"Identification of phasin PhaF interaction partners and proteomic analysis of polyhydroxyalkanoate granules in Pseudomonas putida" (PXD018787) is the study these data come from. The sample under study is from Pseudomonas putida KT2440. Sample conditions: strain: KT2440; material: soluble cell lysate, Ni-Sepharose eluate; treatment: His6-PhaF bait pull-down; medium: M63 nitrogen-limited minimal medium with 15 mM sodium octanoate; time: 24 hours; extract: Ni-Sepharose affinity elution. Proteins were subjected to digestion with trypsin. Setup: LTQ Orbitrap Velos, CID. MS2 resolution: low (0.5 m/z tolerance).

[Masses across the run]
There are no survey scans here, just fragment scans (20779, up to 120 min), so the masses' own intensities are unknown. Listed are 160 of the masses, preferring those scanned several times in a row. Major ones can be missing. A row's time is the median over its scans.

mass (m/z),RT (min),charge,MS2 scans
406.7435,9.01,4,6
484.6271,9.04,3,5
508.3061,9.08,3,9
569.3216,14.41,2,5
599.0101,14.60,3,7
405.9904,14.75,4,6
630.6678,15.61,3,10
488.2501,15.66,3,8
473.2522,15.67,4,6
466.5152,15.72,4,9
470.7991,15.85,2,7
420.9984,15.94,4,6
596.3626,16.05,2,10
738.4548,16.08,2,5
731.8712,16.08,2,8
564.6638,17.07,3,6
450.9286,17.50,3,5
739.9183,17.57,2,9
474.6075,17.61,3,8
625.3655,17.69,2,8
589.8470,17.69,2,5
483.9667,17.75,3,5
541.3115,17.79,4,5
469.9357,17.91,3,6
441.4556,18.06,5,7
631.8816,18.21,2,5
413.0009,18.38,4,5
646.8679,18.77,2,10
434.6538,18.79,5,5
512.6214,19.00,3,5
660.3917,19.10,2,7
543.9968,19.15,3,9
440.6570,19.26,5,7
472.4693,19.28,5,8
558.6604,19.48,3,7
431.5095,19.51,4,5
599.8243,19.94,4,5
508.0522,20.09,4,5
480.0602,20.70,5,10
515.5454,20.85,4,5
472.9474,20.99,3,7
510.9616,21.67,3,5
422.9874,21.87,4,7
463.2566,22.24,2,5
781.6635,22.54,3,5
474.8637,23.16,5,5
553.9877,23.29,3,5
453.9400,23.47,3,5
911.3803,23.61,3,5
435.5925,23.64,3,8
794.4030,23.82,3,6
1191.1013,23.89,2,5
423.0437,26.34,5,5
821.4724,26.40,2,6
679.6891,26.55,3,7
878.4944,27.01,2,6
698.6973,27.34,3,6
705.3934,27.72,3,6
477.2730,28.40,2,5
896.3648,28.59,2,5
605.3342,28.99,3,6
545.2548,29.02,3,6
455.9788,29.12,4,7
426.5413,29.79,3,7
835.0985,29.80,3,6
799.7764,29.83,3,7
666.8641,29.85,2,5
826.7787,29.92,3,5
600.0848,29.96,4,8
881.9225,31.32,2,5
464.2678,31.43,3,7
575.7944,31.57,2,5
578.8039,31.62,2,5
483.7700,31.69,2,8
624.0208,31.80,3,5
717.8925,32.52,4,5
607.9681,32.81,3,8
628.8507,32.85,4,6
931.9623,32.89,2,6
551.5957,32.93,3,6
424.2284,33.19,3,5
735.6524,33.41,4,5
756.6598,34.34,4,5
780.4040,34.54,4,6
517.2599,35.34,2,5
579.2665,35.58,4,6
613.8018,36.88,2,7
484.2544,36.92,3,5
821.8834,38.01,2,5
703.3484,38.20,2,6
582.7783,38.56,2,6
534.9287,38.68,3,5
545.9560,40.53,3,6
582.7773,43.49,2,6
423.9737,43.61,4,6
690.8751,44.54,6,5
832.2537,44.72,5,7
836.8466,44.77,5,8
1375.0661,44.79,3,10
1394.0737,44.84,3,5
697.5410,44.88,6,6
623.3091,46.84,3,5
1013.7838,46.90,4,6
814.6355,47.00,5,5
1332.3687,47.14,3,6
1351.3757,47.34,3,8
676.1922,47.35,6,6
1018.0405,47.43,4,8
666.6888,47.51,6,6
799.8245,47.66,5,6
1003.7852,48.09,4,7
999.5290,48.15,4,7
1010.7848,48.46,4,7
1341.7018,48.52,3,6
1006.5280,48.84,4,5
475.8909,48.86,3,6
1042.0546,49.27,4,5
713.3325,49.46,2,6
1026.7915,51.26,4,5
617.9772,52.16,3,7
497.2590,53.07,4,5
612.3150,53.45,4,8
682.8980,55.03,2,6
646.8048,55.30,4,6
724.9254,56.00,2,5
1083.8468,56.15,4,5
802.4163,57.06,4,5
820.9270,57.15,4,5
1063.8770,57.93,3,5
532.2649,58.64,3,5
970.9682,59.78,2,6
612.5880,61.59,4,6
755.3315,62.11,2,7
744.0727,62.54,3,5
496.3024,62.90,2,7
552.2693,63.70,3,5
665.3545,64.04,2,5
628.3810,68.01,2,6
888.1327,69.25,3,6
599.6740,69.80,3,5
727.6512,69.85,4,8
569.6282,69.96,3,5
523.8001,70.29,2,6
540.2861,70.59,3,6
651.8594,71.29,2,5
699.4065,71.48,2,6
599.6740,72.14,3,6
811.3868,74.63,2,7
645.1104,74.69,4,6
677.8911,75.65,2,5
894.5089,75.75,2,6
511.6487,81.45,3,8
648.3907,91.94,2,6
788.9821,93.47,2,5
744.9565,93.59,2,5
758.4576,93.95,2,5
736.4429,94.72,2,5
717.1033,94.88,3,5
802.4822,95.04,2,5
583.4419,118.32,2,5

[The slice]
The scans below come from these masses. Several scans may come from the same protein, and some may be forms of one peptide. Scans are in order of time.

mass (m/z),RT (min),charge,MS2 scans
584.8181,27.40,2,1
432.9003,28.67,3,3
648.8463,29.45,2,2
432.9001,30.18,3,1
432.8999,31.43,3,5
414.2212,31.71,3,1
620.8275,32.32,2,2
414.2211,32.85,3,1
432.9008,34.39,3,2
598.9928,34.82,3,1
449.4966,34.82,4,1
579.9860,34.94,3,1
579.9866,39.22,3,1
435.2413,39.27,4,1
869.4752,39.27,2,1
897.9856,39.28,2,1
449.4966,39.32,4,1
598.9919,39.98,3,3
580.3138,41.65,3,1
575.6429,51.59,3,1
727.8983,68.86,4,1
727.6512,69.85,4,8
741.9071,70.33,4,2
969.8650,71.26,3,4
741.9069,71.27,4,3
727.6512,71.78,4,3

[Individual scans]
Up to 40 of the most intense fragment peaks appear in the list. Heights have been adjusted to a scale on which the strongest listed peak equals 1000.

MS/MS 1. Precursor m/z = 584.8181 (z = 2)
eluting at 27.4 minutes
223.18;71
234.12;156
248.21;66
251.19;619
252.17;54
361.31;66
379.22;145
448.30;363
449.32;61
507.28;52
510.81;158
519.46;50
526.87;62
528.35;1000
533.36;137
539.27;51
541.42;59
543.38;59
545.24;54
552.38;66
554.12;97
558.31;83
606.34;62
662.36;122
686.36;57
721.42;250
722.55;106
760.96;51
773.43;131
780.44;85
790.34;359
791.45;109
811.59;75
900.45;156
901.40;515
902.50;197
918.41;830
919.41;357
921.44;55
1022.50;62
Fragment ions:
223.18: a2
234.12: b2-NH3
248.21: y2
251.19: b2
379.22: b3
448.30: y4
449.32: y4+i
507.28: b4
519.46: y9-H2O^2
528.35: y9^2
545.24: y5-H2O
606.34: b5
662.36: y6
721.42: b6
722.55: b6+i
773.43: y7-NH3
780.44: a7
790.34: y7
791.45: y7+i
900.45: y8-H2O
918.41: y8
919.41: y8+i
921.44: b8
1022.50: b9
First choice: LHQQVDSLTK (0.99)
Protein: Polyhydroxyalkanoate granule-associated protein GA2 (PP_5007, Q88D21)

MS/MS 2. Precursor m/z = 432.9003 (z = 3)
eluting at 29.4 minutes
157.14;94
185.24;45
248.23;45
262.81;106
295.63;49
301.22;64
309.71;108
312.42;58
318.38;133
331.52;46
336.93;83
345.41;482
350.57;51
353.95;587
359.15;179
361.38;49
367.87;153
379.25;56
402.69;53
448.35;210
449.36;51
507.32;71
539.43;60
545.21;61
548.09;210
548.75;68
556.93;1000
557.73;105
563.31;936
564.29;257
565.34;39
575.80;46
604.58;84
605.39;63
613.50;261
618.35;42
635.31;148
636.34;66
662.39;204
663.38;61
Relative to scan 1, the neutral mass is about 128.06 Da heavier. Shared peaks include that scan's y2, y4 and y6. Shifted by that mass: scan 1's b2 to 379.25 (b3 here), b3 to 507.32 (b4 here), b4 to 635.31 (b5 here).
Fragment ions:
157.14: a2
185.24: b2
248.23: y2
318.38: b5^2
367.87: b6^2
379.25: b3
448.35: y4
449.36: y4+i
507.32: b4
556.93: y9^2
563.31: y5
564.29: y5+i
575.80: b10^2
604.58: y10-H2O^2
613.50: y10^2
618.35: b5-NH3
635.31: b5
636.34: b5+i
662.39: y6
663.38: y6+i
First choice: ALH(cam)QQVDSLTK (0.90)
Protein: Polyhydroxyalkanoate granule-associated protein GA2 (PP_5007, Q88D21)

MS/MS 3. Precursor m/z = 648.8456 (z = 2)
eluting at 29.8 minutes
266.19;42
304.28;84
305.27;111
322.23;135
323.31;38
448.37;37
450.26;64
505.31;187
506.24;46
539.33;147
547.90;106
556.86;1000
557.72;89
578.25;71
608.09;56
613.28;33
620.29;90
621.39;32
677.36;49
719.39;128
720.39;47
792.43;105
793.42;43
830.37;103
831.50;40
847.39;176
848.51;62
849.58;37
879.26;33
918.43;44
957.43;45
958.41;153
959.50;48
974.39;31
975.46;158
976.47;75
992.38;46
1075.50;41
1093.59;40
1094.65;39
Fragment ions: no ion series assigned
First choice: unassigned

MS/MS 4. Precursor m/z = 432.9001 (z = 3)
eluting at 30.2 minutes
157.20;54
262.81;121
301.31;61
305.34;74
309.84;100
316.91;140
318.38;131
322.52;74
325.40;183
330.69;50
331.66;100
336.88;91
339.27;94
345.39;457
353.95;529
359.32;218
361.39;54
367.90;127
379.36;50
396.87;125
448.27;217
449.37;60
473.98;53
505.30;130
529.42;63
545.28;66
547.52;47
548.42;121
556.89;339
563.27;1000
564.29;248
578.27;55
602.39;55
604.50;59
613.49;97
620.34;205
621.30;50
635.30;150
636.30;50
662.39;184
The same precursor as scan 2. Recurring here: that scan's b5, b5^2, b6^2, y4, y5, y6, y9^2 and y10^2.
Fragment ions:
157.20: a2
318.38: b5^2
331.66: y6^2
367.90: b6^2
379.36: b3
448.27: y4
449.37: y4+i
545.28: y5-H2O
556.89: y9^2
563.27: y5
564.29: y5+i
613.49: y10^2
635.30: b5
636.30: b5+i
662.39: y6
First choice: ALH(cam)QQVDSLTK (0.85)
Protein: Polyhydroxyalkanoate granule-associated protein GA2 (PP_5007, Q88D21)

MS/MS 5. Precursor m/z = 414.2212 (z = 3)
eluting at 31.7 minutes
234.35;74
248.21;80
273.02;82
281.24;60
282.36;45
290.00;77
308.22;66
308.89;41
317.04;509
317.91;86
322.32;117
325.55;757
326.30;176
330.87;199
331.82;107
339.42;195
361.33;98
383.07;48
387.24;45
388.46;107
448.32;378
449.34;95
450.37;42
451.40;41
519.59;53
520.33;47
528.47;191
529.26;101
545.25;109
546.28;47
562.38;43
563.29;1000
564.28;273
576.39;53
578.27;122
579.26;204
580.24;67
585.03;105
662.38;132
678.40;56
Against scan 4, the neutral mass is about 56.04 Da lighter. Recurring here: that scan's y4, y5 and y6. Shifted by that mass: scan 4's b5 to 579.26.
Fragment ions:
248.21: y2
322.32: b3
330.87: b6-H2O^2
361.33: y3
387.24: y7-H2O^2
388.46: b7-H2O^2
448.32: y4
449.34: y4+i
563.29: y5
564.28: y5+i
576.39: y10-H2O^2
579.26: b5
580.24: b5+i
662.38: y6
678.40: b6
First choice: ALHQQ(deam)VDSLTK (0.55); ALHQ(deam)QVDSLTK (0.40)
Protein: Polyhydroxyalkanoate granule-associated protein GA2 (PP_5007, Q88D21)

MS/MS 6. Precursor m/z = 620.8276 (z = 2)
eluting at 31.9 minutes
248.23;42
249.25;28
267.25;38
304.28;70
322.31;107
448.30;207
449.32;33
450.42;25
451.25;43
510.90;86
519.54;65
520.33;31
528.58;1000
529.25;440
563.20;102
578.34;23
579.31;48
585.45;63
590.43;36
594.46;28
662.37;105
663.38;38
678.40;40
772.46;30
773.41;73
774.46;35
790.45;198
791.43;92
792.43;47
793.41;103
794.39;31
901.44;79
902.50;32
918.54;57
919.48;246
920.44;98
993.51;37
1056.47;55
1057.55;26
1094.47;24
Against scan 4, the neutral mass is about 56.04 Da lighter. The peaks in common include that scan's y4, y5 and y6. Shifted by that mass, divided by the ion's charge: scan 4's b5 to 579.31, y9^2 to 528.58, y10^2 to 585.45.
Fragment ions:
248.23: y2
304.28: b3-H2O
322.31: b3
448.30: y4
449.32: y4+i
451.25: b4
528.58: y9^2
563.20: y5
579.31: b5
585.45: y10^2
662.37: y6
663.38: y6+i
678.40: b6
772.46: y7-H2O
773.41: y7-NH3
774.46: y7-NH3+i
790.45: y7
791.43: y7+i
793.41: b7
794.39: b7+i
901.44: y8-H2O
919.48: y8
920.44: y8+i
993.51: b9
1056.47: y9
1057.55: y9+i
1094.47: b10
First choice: ALHQ(deam)QVDSLTK (0.80); ALHQQ(deam)VDSLTK (0.20)
Protein: Polyhydroxyalkanoate granule-associated protein GA2 (PP_5007, Q88D21)

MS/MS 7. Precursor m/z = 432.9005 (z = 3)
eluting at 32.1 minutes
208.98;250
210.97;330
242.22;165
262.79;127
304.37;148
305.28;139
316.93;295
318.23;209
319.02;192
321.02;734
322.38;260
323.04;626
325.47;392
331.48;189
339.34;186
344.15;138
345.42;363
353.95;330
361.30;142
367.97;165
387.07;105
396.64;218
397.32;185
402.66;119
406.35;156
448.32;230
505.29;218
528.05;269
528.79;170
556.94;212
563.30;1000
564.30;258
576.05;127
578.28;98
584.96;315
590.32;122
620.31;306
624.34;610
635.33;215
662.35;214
Fragment ions:
318.23: b5^2
361.30: y3
367.97: b6^2
448.32: y4
556.94: y9^2
563.30: y5
564.30: y5+i
576.05: b10^2
635.33: b5
662.35: y6
First choice: ALH(cam)QQVDSLTK (0.45); (cam)-ALHQQVDSLTK (0.20)
Protein: Polyhydroxyalkanoate granule-associated protein GA2 (PP_5007, Q88D21), if the peptide is right

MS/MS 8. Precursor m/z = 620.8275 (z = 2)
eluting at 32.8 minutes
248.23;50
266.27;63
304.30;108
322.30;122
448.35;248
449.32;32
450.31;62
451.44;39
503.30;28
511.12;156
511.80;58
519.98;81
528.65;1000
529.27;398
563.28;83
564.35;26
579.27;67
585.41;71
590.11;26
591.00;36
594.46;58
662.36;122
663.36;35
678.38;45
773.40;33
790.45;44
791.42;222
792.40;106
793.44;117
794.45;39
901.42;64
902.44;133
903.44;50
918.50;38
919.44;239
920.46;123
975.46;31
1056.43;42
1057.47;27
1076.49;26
Compared with scan 4, the neutral mass is about 56.04 Da lighter. Recurring here: that scan's y4, y5 and y6. Moved by the same mass, divided by the ion's charge: scan 4's b5 to 579.27, y9^2 to 528.65, y10^2 to 585.41.
Fragment ions:
248.23: y2
304.30: b3-H2O
322.30: b3
448.35: y4
449.32: y4+i
450.31: b4
519.98: y9-H2O^2
528.65: y9^2
563.28: y5
564.35: y5+i
579.27: b5
585.41: y10^2
662.36: y6
663.36: y6+i
678.38: b6
773.40: y7-H2O
791.42: y7
792.40: y7+i
793.44: b7
794.45: b7+i
901.42: y8-H2O
902.44: y8-NH3
903.44: y8-NH3+i
919.44: y8
920.46: y8+i
975.46: b9-H2O
1056.43: y9
1057.47: y9+i
1076.49: b10-H2O
First choice: ALHQQ(deam)VDSLTK (0.90); ALHQ(deam)QVDSLTK (0.10)
Protein: Polyhydroxyalkanoate granule-associated protein GA2 (PP_5007, Q88D21)

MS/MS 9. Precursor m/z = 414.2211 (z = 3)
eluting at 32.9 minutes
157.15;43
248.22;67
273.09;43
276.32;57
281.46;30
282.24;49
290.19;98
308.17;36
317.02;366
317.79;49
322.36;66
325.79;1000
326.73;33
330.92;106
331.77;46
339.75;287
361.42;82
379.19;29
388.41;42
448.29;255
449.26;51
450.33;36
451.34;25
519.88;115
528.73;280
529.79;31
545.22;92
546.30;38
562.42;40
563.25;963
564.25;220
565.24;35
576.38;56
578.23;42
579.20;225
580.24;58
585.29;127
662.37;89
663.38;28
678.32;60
Same neutral mass as scan 8, at another charge and at about the same time. Recurring here: that scan's b5, b6, y2, y4, y5, y6, y9^2 and y10^2.
Fragment ions:
157.15: a2
248.22: y2
282.24: y5^2
290.19: b5^2
322.36: b3
330.92: b6-H2O^2
339.75: b6^2
361.42: y3
448.29: y4
449.26: y4+i
519.88: y9-H2O^2
528.73: y9^2
563.25: y5
564.25: y5+i
579.20: b5
580.24: b5+i
585.29: y10^2
662.37: y6
663.38: y6+i
678.32: b6
First choice: ALHQQ(deam)VDSLTK (0.55); ALHQ(deam)QVDSLTK (0.45)
Protein: Polyhydroxyalkanoate granule-associated protein GA2 (PP_5007, Q88D21)

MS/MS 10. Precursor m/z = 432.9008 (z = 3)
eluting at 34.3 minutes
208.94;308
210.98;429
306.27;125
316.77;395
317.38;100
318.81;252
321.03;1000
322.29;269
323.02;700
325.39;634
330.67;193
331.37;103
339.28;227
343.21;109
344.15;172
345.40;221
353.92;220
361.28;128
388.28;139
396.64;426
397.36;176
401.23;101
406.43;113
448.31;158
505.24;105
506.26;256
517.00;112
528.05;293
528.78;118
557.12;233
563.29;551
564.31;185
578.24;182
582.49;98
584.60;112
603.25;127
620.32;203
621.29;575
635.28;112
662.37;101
Fragment ions:
322.29: b3
339.28: b6^2
343.21: y3-H2O
361.28: y3
448.31: y4
557.12: y9^2
578.24: b5
620.32: y5
First choice: ALHQQVD(cam)SLTK (0.35); ALH(cam)QQVDSLTK (0.15); (cam)-ALHQQVDSLTK (0.15)
Protein: Polyhydroxyalkanoate granule-associated protein GA2 (PP_5007, Q88D21), if the peptide is right

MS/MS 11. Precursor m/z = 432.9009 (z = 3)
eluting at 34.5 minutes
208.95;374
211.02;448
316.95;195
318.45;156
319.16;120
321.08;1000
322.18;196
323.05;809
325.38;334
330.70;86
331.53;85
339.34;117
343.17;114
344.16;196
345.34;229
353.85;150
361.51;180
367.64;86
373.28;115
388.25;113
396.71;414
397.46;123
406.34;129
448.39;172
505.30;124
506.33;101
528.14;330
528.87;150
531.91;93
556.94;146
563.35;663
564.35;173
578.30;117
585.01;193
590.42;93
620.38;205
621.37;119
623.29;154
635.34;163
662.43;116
Fragment ions: no ion series assigned
First choice: unassigned

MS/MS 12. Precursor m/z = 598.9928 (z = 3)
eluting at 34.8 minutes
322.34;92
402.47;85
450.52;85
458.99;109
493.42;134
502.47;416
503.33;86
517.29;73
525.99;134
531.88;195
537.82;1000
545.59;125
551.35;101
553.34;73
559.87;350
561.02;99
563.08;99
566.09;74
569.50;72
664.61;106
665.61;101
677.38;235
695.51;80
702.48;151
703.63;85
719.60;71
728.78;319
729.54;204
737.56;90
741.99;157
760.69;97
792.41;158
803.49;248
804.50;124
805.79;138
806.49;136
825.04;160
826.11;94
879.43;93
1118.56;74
Fragment ions:
322.34: b3
402.47: y6^2
458.99: y7^2
493.42: y8-H2O^2
502.47: y8^2
517.29: y4
537.82: y13^3
559.87: y9^2
569.50: y14-H2O^3
664.61: y11-H2O^2
677.38: b6
702.48: y5
703.63: y5+i
737.56: y12^2
760.69: b13^2
792.41: b7
803.49: y6
804.50: y6+i
805.79: y13^2
825.04: b14^2
879.43: b8
1118.56: y9
First choice: ALHQQVDSLTK(cam)QIEK (0.85)
Protein: Polyhydroxyalkanoate granule-associated protein GA2 (PP_5007, Q88D21)

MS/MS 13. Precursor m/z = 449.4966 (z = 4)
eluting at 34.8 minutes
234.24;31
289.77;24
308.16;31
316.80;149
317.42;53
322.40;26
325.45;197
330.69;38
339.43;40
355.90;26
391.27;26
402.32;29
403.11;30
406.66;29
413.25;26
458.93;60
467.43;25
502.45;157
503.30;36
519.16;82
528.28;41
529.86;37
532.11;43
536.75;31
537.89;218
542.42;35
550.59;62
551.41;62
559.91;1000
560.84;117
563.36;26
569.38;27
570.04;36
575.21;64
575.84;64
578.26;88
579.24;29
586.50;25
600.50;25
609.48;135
Fragment ions:
502.45: y8^2
537.89: y13^3
559.91: y9^2
578.26: b5
579.24: b5+i
609.48: y10^2
First choice: ALHQQVDSLTKQIE(cam)K (0.35); ALHQQVDSLTK(cam)QIEK (0.35)
Protein: Polyhydroxyalkanoate granule-associated protein GA2 (PP_5007, Q88D21), if the peptide is right

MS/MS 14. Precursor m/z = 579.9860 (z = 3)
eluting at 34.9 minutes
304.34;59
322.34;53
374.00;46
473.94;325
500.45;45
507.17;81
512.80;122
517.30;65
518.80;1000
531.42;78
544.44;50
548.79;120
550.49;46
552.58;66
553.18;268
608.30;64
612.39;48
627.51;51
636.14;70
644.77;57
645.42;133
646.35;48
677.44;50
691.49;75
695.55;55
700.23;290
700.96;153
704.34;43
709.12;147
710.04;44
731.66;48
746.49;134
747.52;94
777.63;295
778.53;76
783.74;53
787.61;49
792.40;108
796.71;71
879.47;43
Against scan 12, this peptide measures about 57.02 Da lighter. Shared peaks include scan 12's b3, b6, b7, b8 and y4. Moved by the same mass, divided by the ion's charge: scan 12's y5 to 645.42, y6 to 746.49, y8^2 to 473.94, y12^2 to 709.12, y13^2 to 777.63.
Fragment ions:
322.34: b3
473.94: y8^2
517.30: y4
518.80: y13^3
645.42: y5
646.35: y5+i
677.44: b6
709.12: y12^2
746.49: y6
777.63: y13^2
792.40: b7
879.47: b8
First choice: ALHQQVDSLTKQIEK (0.99)
Protein: Polyhydroxyalkanoate granule-associated protein GA2 (PP_5007, Q88D21)

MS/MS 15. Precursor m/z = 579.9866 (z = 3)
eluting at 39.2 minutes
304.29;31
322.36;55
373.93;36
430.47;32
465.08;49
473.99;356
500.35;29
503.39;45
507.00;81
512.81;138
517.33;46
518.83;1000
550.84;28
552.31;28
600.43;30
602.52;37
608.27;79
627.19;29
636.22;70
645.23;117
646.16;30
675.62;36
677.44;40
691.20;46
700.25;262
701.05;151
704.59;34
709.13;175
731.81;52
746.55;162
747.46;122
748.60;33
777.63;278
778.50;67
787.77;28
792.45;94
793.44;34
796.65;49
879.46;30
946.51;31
The same precursor as scan 14, but 4 min later. The peaks in common include that scan's b7, b8, y4, y6, y8^2, y12^2, y13^2 and y13^3.
Fragment ions:
304.29: b3-H2O
322.36: b3
473.99: y8^2
500.35: y4-NH3
512.81: y13-H2O^3
517.33: y4
518.83: y13^3
645.23: y11^2
675.62: b12^2
677.44: b6
700.25: y12-H2O^2 or y12-NH3^2
709.13: y12^2
746.55: y6
777.63: y13^2
792.45: b7
793.44: b7+i
796.65: b14^2
879.46: b8
First choice: ALHQQVDSLTKQIEK (0.99)
Protein: Polyhydroxyalkanoate granule-associated protein GA2 (PP_5007, Q88D21)

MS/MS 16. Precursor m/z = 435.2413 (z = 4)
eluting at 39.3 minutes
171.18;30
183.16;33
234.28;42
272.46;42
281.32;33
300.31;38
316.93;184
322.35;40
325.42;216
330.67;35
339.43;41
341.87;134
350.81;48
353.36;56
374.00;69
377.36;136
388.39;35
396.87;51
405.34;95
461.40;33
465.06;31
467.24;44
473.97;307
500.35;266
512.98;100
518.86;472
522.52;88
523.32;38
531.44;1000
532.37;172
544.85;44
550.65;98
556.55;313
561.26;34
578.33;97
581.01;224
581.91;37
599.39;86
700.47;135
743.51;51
The same neutral mass as scan 14, at another charge, but 4 min later. Shared peaks include scan 14's b3, y8^2 and y13^3.
Fragment ions:
322.35: b3
339.43: b6^2
396.87: b7^2
473.97: y8^2
500.35: y4-NH3
518.86: y13^3
522.52: y9-H2O^2
531.44: y9^2
556.55: y14^3
561.26: b5-NH3
578.33: b5
581.01: y10^2
First choice: ALHQQVDSLTKQIEK (0.99)
Protein: Polyhydroxyalkanoate granule-associated protein GA2 (PP_5007, Q88D21)

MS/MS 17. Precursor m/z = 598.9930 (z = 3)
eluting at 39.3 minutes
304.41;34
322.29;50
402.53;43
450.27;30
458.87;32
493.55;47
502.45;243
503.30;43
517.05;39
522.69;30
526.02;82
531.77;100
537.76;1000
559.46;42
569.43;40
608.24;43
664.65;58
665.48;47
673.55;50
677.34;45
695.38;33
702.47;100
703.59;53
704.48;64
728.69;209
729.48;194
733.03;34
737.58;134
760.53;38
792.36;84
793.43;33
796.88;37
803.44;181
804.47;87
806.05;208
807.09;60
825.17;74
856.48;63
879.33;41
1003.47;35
The same precursor as scan 12, but 4 min later. The peaks in common include scan 12's b14^2, y5, y6, y7^2, y8^2, y12^2, y13^2 and y13^3.
Fragment ions:
322.29: b3
450.27: b4
458.87: y7^2
502.45: y8^2
531.77: y13-H2O^3
537.76: y13^3
673.55: y11^2
677.34: b6
702.47: y5
703.59: y5+i
728.69: y12-H2O^2 or y12-NH3^2
737.58: y12^2
760.53: b13^2
792.36: b7
793.43: b7+i
803.44: y6
804.47: y6+i
806.05: y13^2
825.17: b14^2
879.33: b8
1003.47: y8
First choice: ALHQQVDSLTK(cam)QIEK (0.85)
Protein: Polyhydroxyalkanoate granule-associated protein GA2 (PP_5007, Q88D21)

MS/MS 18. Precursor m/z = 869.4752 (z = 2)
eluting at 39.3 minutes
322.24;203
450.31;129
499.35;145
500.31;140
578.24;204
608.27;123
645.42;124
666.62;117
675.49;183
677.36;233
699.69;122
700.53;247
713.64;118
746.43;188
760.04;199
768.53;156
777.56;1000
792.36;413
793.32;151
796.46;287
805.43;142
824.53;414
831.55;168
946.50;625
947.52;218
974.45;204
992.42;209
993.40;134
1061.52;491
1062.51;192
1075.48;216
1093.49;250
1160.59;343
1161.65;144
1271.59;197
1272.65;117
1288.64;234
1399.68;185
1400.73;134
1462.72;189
The same neutral mass as scan 14, in a different charge state, but 4 min later. The peaks in common include scan 14's b3, b6, b7, y5, y6 and y13^2.
Fragment ions:
322.24: b3
450.31: b4
578.24: b5
645.42: y5
675.49: b12^2
677.36: b6
746.43: y6
768.53: y13-H2O^2
777.56: y13^2
792.36: b7
793.32: b7+i
796.46: b14^2
946.50: y8
947.52: y8+i
974.45: b9-H2O
992.42: b9
993.40: b9+i
1061.52: y9
1062.51: y9+i
1075.48: b10-H2O
1093.49: b10
1160.59: y10
1161.65: y10+i
1271.59: y11-NH3
1272.65: y11-NH3+i
1288.64: y11
1399.68: y12-NH3
1400.73: y12-NH3+i
1462.72: b13
First choice: ALHQQVDSLTKQIEK (0.99)
Protein: Polyhydroxyalkanoate granule-associated protein GA2 (PP_5007, Q88D21)

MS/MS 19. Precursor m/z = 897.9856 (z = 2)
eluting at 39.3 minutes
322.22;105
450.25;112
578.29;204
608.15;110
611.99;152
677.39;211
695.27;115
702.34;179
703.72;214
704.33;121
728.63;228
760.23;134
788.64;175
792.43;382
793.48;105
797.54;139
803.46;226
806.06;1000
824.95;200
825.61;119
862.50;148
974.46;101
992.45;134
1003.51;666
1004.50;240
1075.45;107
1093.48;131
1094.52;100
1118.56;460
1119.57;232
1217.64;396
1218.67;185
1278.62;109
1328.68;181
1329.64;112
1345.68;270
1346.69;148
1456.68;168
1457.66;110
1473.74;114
The same neutral mass as scan 12, at another charge, but 4 min later. The peaks in common include scan 12's b3, b6, b7, b14^2, y5, y6, y9 and y13^2.
Fragment ions:
322.22: b3
450.25: b4
578.29: b5
677.39: b6
702.34: y5
792.43: b7
793.48: b7+i
803.46: y6
806.06: y13^2
824.95: b14^2
862.50: y14^2 or b8-NH3
974.46: b9-H2O
992.45: b9
1003.51: y8
1004.50: y8+i
1075.45: b10-H2O
1093.48: b10
1094.52: b10+i
1118.56: y9
1119.57: y9+i
1217.64: y10
1218.67: y10+i
1278.62: b11
1328.68: y11-NH3
1329.64: y11-NH3+i
1345.68: y11
1346.69: y11+i
1456.68: y12-NH3
1457.66: y12-NH3+i
1473.74: y12
First choice: ALHQQVDSLTK(cam)QIEK (0.85)
Protein: Polyhydroxyalkanoate granule-associated protein GA2 (PP_5007, Q88D21)

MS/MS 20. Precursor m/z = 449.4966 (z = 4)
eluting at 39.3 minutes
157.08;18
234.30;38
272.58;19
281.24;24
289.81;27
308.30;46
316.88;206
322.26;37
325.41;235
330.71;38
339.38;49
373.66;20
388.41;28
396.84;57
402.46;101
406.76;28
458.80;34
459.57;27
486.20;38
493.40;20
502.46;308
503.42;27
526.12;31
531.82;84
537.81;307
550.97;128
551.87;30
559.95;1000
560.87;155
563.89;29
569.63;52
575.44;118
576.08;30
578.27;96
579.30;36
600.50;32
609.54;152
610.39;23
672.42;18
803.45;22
Fragment ions:
289.81: b5^2
322.26: b3
339.38: b6^2
396.84: b7^2
402.46: y6^2
458.80: y7^2
502.46: y8^2
531.82: y13-H2O^3
537.81: y13^3
550.97: y9-H2O^2
559.95: y9^2
575.44: y14^3
578.27: b5
579.30: b5+i
609.54: y10^2
803.45: y6
First choice: ALHQQVDSLTKQIE(cam)K (0.35); ALHQQVDSLTK(cam)QIEK (0.35)
Protein: Polyhydroxyalkanoate granule-associated protein GA2 (PP_5007, Q88D21), if the peptide is right

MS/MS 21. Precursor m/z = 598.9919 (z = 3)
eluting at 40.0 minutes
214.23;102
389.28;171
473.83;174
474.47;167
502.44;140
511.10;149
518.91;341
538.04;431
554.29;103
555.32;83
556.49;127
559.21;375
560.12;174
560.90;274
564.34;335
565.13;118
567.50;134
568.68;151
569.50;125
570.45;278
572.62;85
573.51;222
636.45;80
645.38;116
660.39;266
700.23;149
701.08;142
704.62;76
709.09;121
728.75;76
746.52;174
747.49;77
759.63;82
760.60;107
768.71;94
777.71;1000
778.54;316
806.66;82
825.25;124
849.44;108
Fragment ions:
214.23: a2
389.28: y3
473.83: y8^2
518.91: y13^3
556.49: y14^3
645.38: y5
709.09: y12^2
746.52: y6
747.49: y6+i
760.60: b13^2
777.71: y13^2
825.25: b14^2 or y14-H2O^2
849.44: b7
First choice: (cam)-ALHQQVDSLTKQIEK (0.50); ALH(cam)QQVDSLTKQIEK (0.15)
Protein: Polyhydroxyalkanoate granule-associated protein GA2 (PP_5007, Q88D21), if the peptide is right

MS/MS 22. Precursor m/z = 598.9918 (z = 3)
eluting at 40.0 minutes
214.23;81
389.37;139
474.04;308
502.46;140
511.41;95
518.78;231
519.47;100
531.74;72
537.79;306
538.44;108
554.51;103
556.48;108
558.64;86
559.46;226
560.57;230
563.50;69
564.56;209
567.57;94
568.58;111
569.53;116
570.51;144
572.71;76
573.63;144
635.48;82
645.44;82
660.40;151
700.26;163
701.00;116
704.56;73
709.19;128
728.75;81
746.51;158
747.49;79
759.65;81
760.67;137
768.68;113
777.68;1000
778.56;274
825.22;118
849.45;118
Compared with scan 15, the neutral mass is about 57.02 Da heavier. Shared peaks include that scan's y6, y8^2, y12^2, y13^2 and y13^3. Shifted by that mass: scan 15's b7 to 849.45.
Fragment ions:
214.23: a2
389.37: y3
474.04: y8^2
518.78: y13^3
531.74: y9^2
556.48: y14^3
572.71: y10-NH3^2
635.48: b5
645.44: y5
709.19: y12^2
746.51: y6
747.49: y6+i
760.67: b13^2
777.68: y13^2
825.22: b14^2 or y14-H2O^2
849.45: b7
First choice: (cam)-ALHQQVDSLTKQIEK (0.60); ALH(cam)QQVDSLTKQIEK (0.10)
Protein: Polyhydroxyalkanoate granule-associated protein GA2 (PP_5007, Q88D21), if the peptide is right

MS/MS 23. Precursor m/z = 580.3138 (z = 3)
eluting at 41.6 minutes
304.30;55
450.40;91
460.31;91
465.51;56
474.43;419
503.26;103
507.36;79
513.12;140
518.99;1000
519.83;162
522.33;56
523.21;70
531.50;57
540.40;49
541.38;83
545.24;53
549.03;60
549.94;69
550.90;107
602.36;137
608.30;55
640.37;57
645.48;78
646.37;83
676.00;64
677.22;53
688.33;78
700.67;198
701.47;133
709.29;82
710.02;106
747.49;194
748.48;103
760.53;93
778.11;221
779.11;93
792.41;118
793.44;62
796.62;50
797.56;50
Relative to scan 15, the neutral mass is about 0.98 Da heavier. Shared peaks include that scan's b7, b12^2, y8^2, y11^2, y12^2, y13^2 and y13^3.
Fragment ions:
304.30: b3-H2O
450.40: b4
474.43: y8^2
518.99: y13^3
602.36: b11-H2O^2
645.48: y11^2
646.37: y5
676.00: b12^2
709.29: y12^2
747.49: y6
748.48: y6+i
778.11: y13^2
792.41: b7
793.44: b7+i
First choice: ALHQQVDSLTKQ(deam)IEK (0.95)
Protein: Polyhydroxyalkanoate granule-associated protein GA2 (PP_5007, Q88D21)

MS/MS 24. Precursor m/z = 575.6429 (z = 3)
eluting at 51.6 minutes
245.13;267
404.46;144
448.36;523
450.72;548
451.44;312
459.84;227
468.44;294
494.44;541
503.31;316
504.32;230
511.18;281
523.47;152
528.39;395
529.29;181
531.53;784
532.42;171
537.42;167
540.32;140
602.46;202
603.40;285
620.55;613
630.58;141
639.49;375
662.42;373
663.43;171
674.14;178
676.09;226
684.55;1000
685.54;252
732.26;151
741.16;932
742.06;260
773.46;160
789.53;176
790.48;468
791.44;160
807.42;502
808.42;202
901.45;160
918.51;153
Against scan 8, the neutral mass is about 484.27 Da heavier. Recurring here: scan 8's y4, y6 and y9^2.
Fragment ions:
245.13: b2
404.46: b7^2
448.36: y4
468.44: b8^2
494.44: y13^3
523.47: b9-H2O^2
528.39: y9^2
537.42: y14^3
540.32: b5-NH3
620.55: y11^2
630.58: b11-H2O^2
639.49: b11^2
662.42: y6
663.43: y6+i
684.55: y12^2
741.16: y13^2
773.46: y7-NH3
790.48: y7
791.44: y7+i
807.42: b7
808.42: b7+i
918.51: y8
First choice: N(deam)EIKALHQQVDSLTK (0.95)
Protein: Polyhydroxyalkanoate granule-associated protein GA2 (PP_5007, Q88D21)

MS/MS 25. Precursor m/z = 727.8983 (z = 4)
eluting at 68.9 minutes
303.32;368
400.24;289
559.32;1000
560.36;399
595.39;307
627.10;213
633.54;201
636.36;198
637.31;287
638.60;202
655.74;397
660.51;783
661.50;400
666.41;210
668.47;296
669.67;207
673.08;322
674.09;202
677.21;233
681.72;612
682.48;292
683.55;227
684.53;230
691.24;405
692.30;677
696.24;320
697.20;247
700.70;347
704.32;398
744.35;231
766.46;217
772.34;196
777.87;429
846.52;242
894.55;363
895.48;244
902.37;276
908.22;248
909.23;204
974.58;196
Fragment ions:
559.32: y5
560.36: y5+i
660.51: y6
661.50: y6+i
677.21: y19^3 or b6
777.87: y22^3
846.52: y8
908.22: y17^2 or b16-H2O^2
974.58: y10
First choice: ALHQQVDSLTKQIEKLTGASVTPISSR via the M+1 peak (0.35); ALHQQVDSLTKQ(deam)IEKLTGASVTPISSR (0.15); ALHQ(deam)QVDSLTKQIEKLTGASVTPISSR (0.10); ALHQQ(deam)VDSLTKQIEKLTGASVTPISSR (0.10)
Protein: Polyhydroxyalkanoate granule-associated protein GA2 (PP_5007, Q88D21), if the peptide is right

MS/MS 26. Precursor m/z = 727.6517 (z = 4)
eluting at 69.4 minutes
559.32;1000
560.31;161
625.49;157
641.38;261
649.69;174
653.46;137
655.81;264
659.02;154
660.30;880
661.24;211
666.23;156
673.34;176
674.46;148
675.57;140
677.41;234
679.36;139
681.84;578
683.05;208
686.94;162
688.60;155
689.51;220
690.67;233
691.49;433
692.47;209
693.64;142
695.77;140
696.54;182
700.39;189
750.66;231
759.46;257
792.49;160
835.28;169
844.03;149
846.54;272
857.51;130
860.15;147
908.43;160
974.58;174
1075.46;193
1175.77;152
Fragment ions:
559.32: y5
659.02: y13^2
660.30: y6
661.24: y6+i
677.41: b6
759.46: y7
792.49: b7
844.03: y16^2
846.54: y8
974.58: y10
First choice: ALHQQVDSLTKQIEKLTGASVTPISSR (0.99)
Protein: Polyhydroxyalkanoate granule-associated protein GA2 (PP_5007, Q88D21)

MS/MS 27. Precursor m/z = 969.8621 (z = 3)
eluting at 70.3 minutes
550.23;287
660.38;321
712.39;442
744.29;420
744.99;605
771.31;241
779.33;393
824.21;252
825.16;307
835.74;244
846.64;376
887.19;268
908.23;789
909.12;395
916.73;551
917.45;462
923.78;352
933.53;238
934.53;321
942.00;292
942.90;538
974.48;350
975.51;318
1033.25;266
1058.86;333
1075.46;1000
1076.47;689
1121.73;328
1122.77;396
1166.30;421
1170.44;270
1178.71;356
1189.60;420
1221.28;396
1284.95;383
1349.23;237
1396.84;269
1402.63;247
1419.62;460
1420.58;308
Same neutral mass as scan 26, at another charge. Recurring here: scan 26's y6, y8 and y10.
Fragment ions:
550.23: a5
660.38: y6
835.74: y16-NH3^2
846.64: y8
908.23: y17^2
917.45: y9
974.48: y10
1058.86: y20^2
1075.46: y11
1076.47: y11+i
First choice: ALHQQVDSLTKQIEKLTGASVTPISSR (0.90)
Protein: Polyhydroxyalkanoate granule-associated protein GA2 (PP_5007, Q88D21)

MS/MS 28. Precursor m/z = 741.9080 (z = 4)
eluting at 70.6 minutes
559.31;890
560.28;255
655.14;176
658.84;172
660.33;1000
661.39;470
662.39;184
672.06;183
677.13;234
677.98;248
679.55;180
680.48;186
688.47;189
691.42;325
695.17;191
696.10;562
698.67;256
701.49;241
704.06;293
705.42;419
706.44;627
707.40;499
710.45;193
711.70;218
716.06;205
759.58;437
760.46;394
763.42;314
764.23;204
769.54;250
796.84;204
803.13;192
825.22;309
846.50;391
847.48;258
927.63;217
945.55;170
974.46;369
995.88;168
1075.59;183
Fragment ions:
559.31: y5
560.28: y5+i
658.84: y13^2
660.33: y6
661.39: y6+i
704.06: b12^2
759.58: y7
825.22: b14^2
846.50: y8
847.48: y8+i
945.55: b16^2
974.46: y10
1075.59: y11
First choice: ALH(cam)QQVDSLTKQIEKLTGASVTPISSR (0.25); ALHQQVDSLTK(cam)QIEKLTGASVTPISSR (0.20); (cam)-ALHQQVDSLTKQIEKLTGASVTPISSR (0.10); ALHQQVD(cam)SLTKQIEKLTGASVTPISSR (0.10)
Protein: Polyhydroxyalkanoate granule-associated protein GA2 (PP_5007, Q88D21), if the peptide is right

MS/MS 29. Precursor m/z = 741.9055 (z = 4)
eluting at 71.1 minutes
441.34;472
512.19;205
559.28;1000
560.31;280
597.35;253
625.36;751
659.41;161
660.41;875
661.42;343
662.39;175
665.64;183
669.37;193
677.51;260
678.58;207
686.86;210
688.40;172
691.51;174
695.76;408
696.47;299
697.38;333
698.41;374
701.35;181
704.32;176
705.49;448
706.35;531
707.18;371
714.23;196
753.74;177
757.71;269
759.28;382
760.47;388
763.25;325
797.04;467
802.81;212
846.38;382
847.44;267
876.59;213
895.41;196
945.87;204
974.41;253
Fragment ions:
559.28: y5
560.31: y5+i
660.41: y6
661.42: y6+i
677.51: b6 or b18-H2O^3
759.28: y7
760.47: b13^2
846.38: y8
847.44: y8+i
945.87: b16^2
974.41: y10
First choice: ALHQQVDSLTK(cam)QIEKLTGASVTPISSR (0.10); ALH(cam)QQVDSLTKQIEKLTGASVTPISSR (0.10); (cam)-ALHQQVDSLTKQIEKLTGASVTPISSR (0.05); ALHQQVD(cam)SLTKQIEKLTGASVTPISSR (0.05)
Protein: Polyhydroxyalkanoate granule-associated protein GA2 (PP_5007, Q88D21), if the peptide is right

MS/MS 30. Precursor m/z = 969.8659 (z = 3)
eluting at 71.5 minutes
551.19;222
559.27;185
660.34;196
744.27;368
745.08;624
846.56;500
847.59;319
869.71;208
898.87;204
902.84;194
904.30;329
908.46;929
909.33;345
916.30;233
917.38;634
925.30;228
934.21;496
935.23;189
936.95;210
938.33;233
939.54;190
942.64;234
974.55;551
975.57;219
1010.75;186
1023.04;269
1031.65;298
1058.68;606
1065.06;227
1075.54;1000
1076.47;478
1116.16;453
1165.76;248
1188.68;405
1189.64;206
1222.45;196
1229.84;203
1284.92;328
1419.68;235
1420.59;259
The same neutral mass as scan 26, at another charge, but 2 min later. Recurring here: scan 26's y5, y6, y8 and y10.
Fragment ions:
559.27: y5
660.34: y6
846.56: y8
847.59: y8+i
917.38: y9 or b16^2
974.55: y10
975.57: y10+i
1023.04: b19-NH3^2 or b19-H2O^2
1031.65: b19^2
1058.68: y20^2
1075.54: y11
1076.47: y11+i
1116.16: y21^2
1165.76: y22^2
1188.68: y12
1189.64: y12+i
1229.84: y23^2
First choice: ALHQQVDSLTKQIEKLTGASVTPISSR (0.90)
Protein: Polyhydroxyalkanoate granule-associated protein GA2 (PP_5007, Q88D21)

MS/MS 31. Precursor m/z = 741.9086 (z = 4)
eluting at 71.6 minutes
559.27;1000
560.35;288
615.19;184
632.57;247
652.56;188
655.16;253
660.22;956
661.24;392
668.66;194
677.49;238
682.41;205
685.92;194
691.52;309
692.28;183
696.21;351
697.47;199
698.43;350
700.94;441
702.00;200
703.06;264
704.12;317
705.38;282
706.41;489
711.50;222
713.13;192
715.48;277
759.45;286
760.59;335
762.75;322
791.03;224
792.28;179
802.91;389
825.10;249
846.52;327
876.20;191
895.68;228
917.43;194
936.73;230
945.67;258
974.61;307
Fragment ions:
559.27: y5
660.22: y6
661.24: y6+i
677.49: b6
696.21: y19^3
704.12: b12^2
759.45: y7
760.59: b13^2
802.91: b22^3
825.10: b14^2
846.52: y8
917.43: y9
936.73: y17^2 or b16-H2O^2
945.67: b16^2
974.61: y10
First choice: ALHQQVDSLTK(cam)QIEKLTGASVTPISSR (0.30); ALH(cam)QQVDSLTKQIEKLTGASVTPISSR (0.10); ALHQQVDSLTKQIE(cam)KLTGASVTPISSR (0.10); (cam)-ALHQQVDSLTKQIEKLTGASVTPISSR (0.10)
Protein: Polyhydroxyalkanoate granule-associated protein GA2 (PP_5007, Q88D21), if the peptide is right

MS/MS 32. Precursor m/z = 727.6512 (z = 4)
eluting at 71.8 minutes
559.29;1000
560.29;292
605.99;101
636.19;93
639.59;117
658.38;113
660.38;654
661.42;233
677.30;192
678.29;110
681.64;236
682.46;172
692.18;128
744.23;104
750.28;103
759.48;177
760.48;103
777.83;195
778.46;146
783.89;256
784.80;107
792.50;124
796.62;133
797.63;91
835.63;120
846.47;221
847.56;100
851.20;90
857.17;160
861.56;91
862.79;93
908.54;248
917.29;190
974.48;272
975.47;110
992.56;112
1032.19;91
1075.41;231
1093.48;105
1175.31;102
The same neutral mass as scan 30, at another charge and at about the same time. Recurring here: that scan's y5, y6, y8 and y10.
Fragment ions:
559.29: y5
660.38: y6
661.42: y6+i
677.30: b6 or y19^3
759.48: y7
760.48: y7+i
792.50: b7
796.62: b14^2
846.47: y8
847.56: y8+i
917.29: b16^2 or y9
974.48: y10
975.47: y10+i
992.56: b9
1093.48: b10
1175.31: b22^2
First choice: ALHQQVDSLTKQIEKLTGASVTPISSR (0.99)
Protein: Polyhydroxyalkanoate granule-associated protein GA2 (PP_5007, Q88D21)

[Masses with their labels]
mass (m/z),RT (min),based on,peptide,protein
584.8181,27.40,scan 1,LHQQVDSLTK,Polyhydroxyalkanoate granule-associated protein GA2 (Q88D21)
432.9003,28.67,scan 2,ALH(cam)QQVDSLTK,Polyhydroxyalkanoate granule-associated protein GA2 (Q88D21)
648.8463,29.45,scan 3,not assigned,-
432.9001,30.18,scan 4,ALH(cam)QQVDSLTK,Polyhydroxyalkanoate granule-associated protein GA2 (Q88D21)
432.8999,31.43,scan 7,ALH(cam)QQVDSLTK (only a guess),"Polyhydroxyalkanoate granule-associated protein GA2 (Q88D21), if the peptide is right"
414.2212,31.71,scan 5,ALHQQ(deam)VDSLTK (site uncertain),Polyhydroxyalkanoate granule-associated protein GA2 (Q88D21)
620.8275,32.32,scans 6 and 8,ALHQQ(deam)VDSLTK (site uncertain),Polyhydroxyalkanoate granule-associated protein GA2 (Q88D21)
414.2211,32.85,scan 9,ALHQQ(deam)VDSLTK (site uncertain),Polyhydroxyalkanoate granule-associated protein GA2 (Q88D21)
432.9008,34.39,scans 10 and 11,ALHQQVD(cam)SLTK (only a guess),"Polyhydroxyalkanoate granule-associated protein GA2 (Q88D21), if the peptide is right"
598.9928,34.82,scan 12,ALHQQVDSLTK(cam)QIEK,Polyhydroxyalkanoate granule-associated protein GA2 (Q88D21)
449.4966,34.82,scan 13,ALHQQVDSLTKQIE(cam)K (only a guess),"Polyhydroxyalkanoate granule-associated protein GA2 (Q88D21), if the peptide is right"
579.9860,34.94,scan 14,ALHQQVDSLTKQIEK,Polyhydroxyalkanoate granule-associated protein GA2 (Q88D21)
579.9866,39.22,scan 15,ALHQQVDSLTKQIEK,Polyhydroxyalkanoate granule-associated protein GA2 (Q88D21)
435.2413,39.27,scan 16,ALHQQVDSLTKQIEK,Polyhydroxyalkanoate granule-associated protein GA2 (Q88D21)
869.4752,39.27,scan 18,ALHQQVDSLTKQIEK,Polyhydroxyalkanoate granule-associated protein GA2 (Q88D21)
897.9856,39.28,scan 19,ALHQQVDSLTK(cam)QIEK,Polyhydroxyalkanoate granule-associated protein GA2 (Q88D21)
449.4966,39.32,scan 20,ALHQQVDSLTKQIE(cam)K (only a guess),"Polyhydroxyalkanoate granule-associated protein GA2 (Q88D21), if the peptide is right"
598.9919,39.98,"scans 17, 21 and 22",ALHQQVDSLTK(cam)QIEK,Polyhydroxyalkanoate granule-associated protein GA2 (Q88D21)
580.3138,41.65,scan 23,ALHQQVDSLTKQ(deam)IEK,Polyhydroxyalkanoate granule-associated protein GA2 (Q88D21)
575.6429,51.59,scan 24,N(deam)EIKALHQQVDSLTK,Polyhydroxyalkanoate granule-associated protein GA2 (Q88D21)
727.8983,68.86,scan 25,ALHQQVDSLTKQIEKLTGASVTPISSR via the M+1 peak (only a guess),"Polyhydroxyalkanoate granule-associated protein GA2 (Q88D21), if the peptide is right"
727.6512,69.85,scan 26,ALHQQVDSLTKQIEKLTGASVTPISSR,Polyhydroxyalkanoate granule-associated protein GA2 (Q88D21)
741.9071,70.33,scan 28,ALH(cam)QQVDSLTKQIEKLTGASVTPISSR (only a guess),"Polyhydroxyalkanoate granule-associated protein GA2 (Q88D21), if the peptide is right"
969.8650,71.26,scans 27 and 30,ALHQQVDSLTKQIEKLTGASVTPISSR,Polyhydroxyalkanoate granule-associated protein GA2 (Q88D21)
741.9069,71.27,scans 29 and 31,ALHQQVDSLTK(cam)QIEKLTGASVTPISSR (only a guess),"Polyhydroxyalkanoate granule-associated protein GA2 (Q88D21), if the peptide is right"
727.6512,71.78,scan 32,ALHQQVDSLTKQIEKLTGASVTPISSR,Polyhydroxyalkanoate granule-associated protein GA2 (Q88D21)

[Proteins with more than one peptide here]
- Scans 1, 2, 4, 5, 6, 8, 9, 12, 14, 15, 16, 17, 18, 19, 23, 24, 26, 27, 30 and 32: 5 peptides of Polyhydroxyalkanoate granule-associated protein GA2 (PP_5007, Q88D21). These scans cover residues 112-142 of its 261 residues. Scans 7, 10, 13, 20, 21, 22, 25, 28, 29 and 31 may belong here too.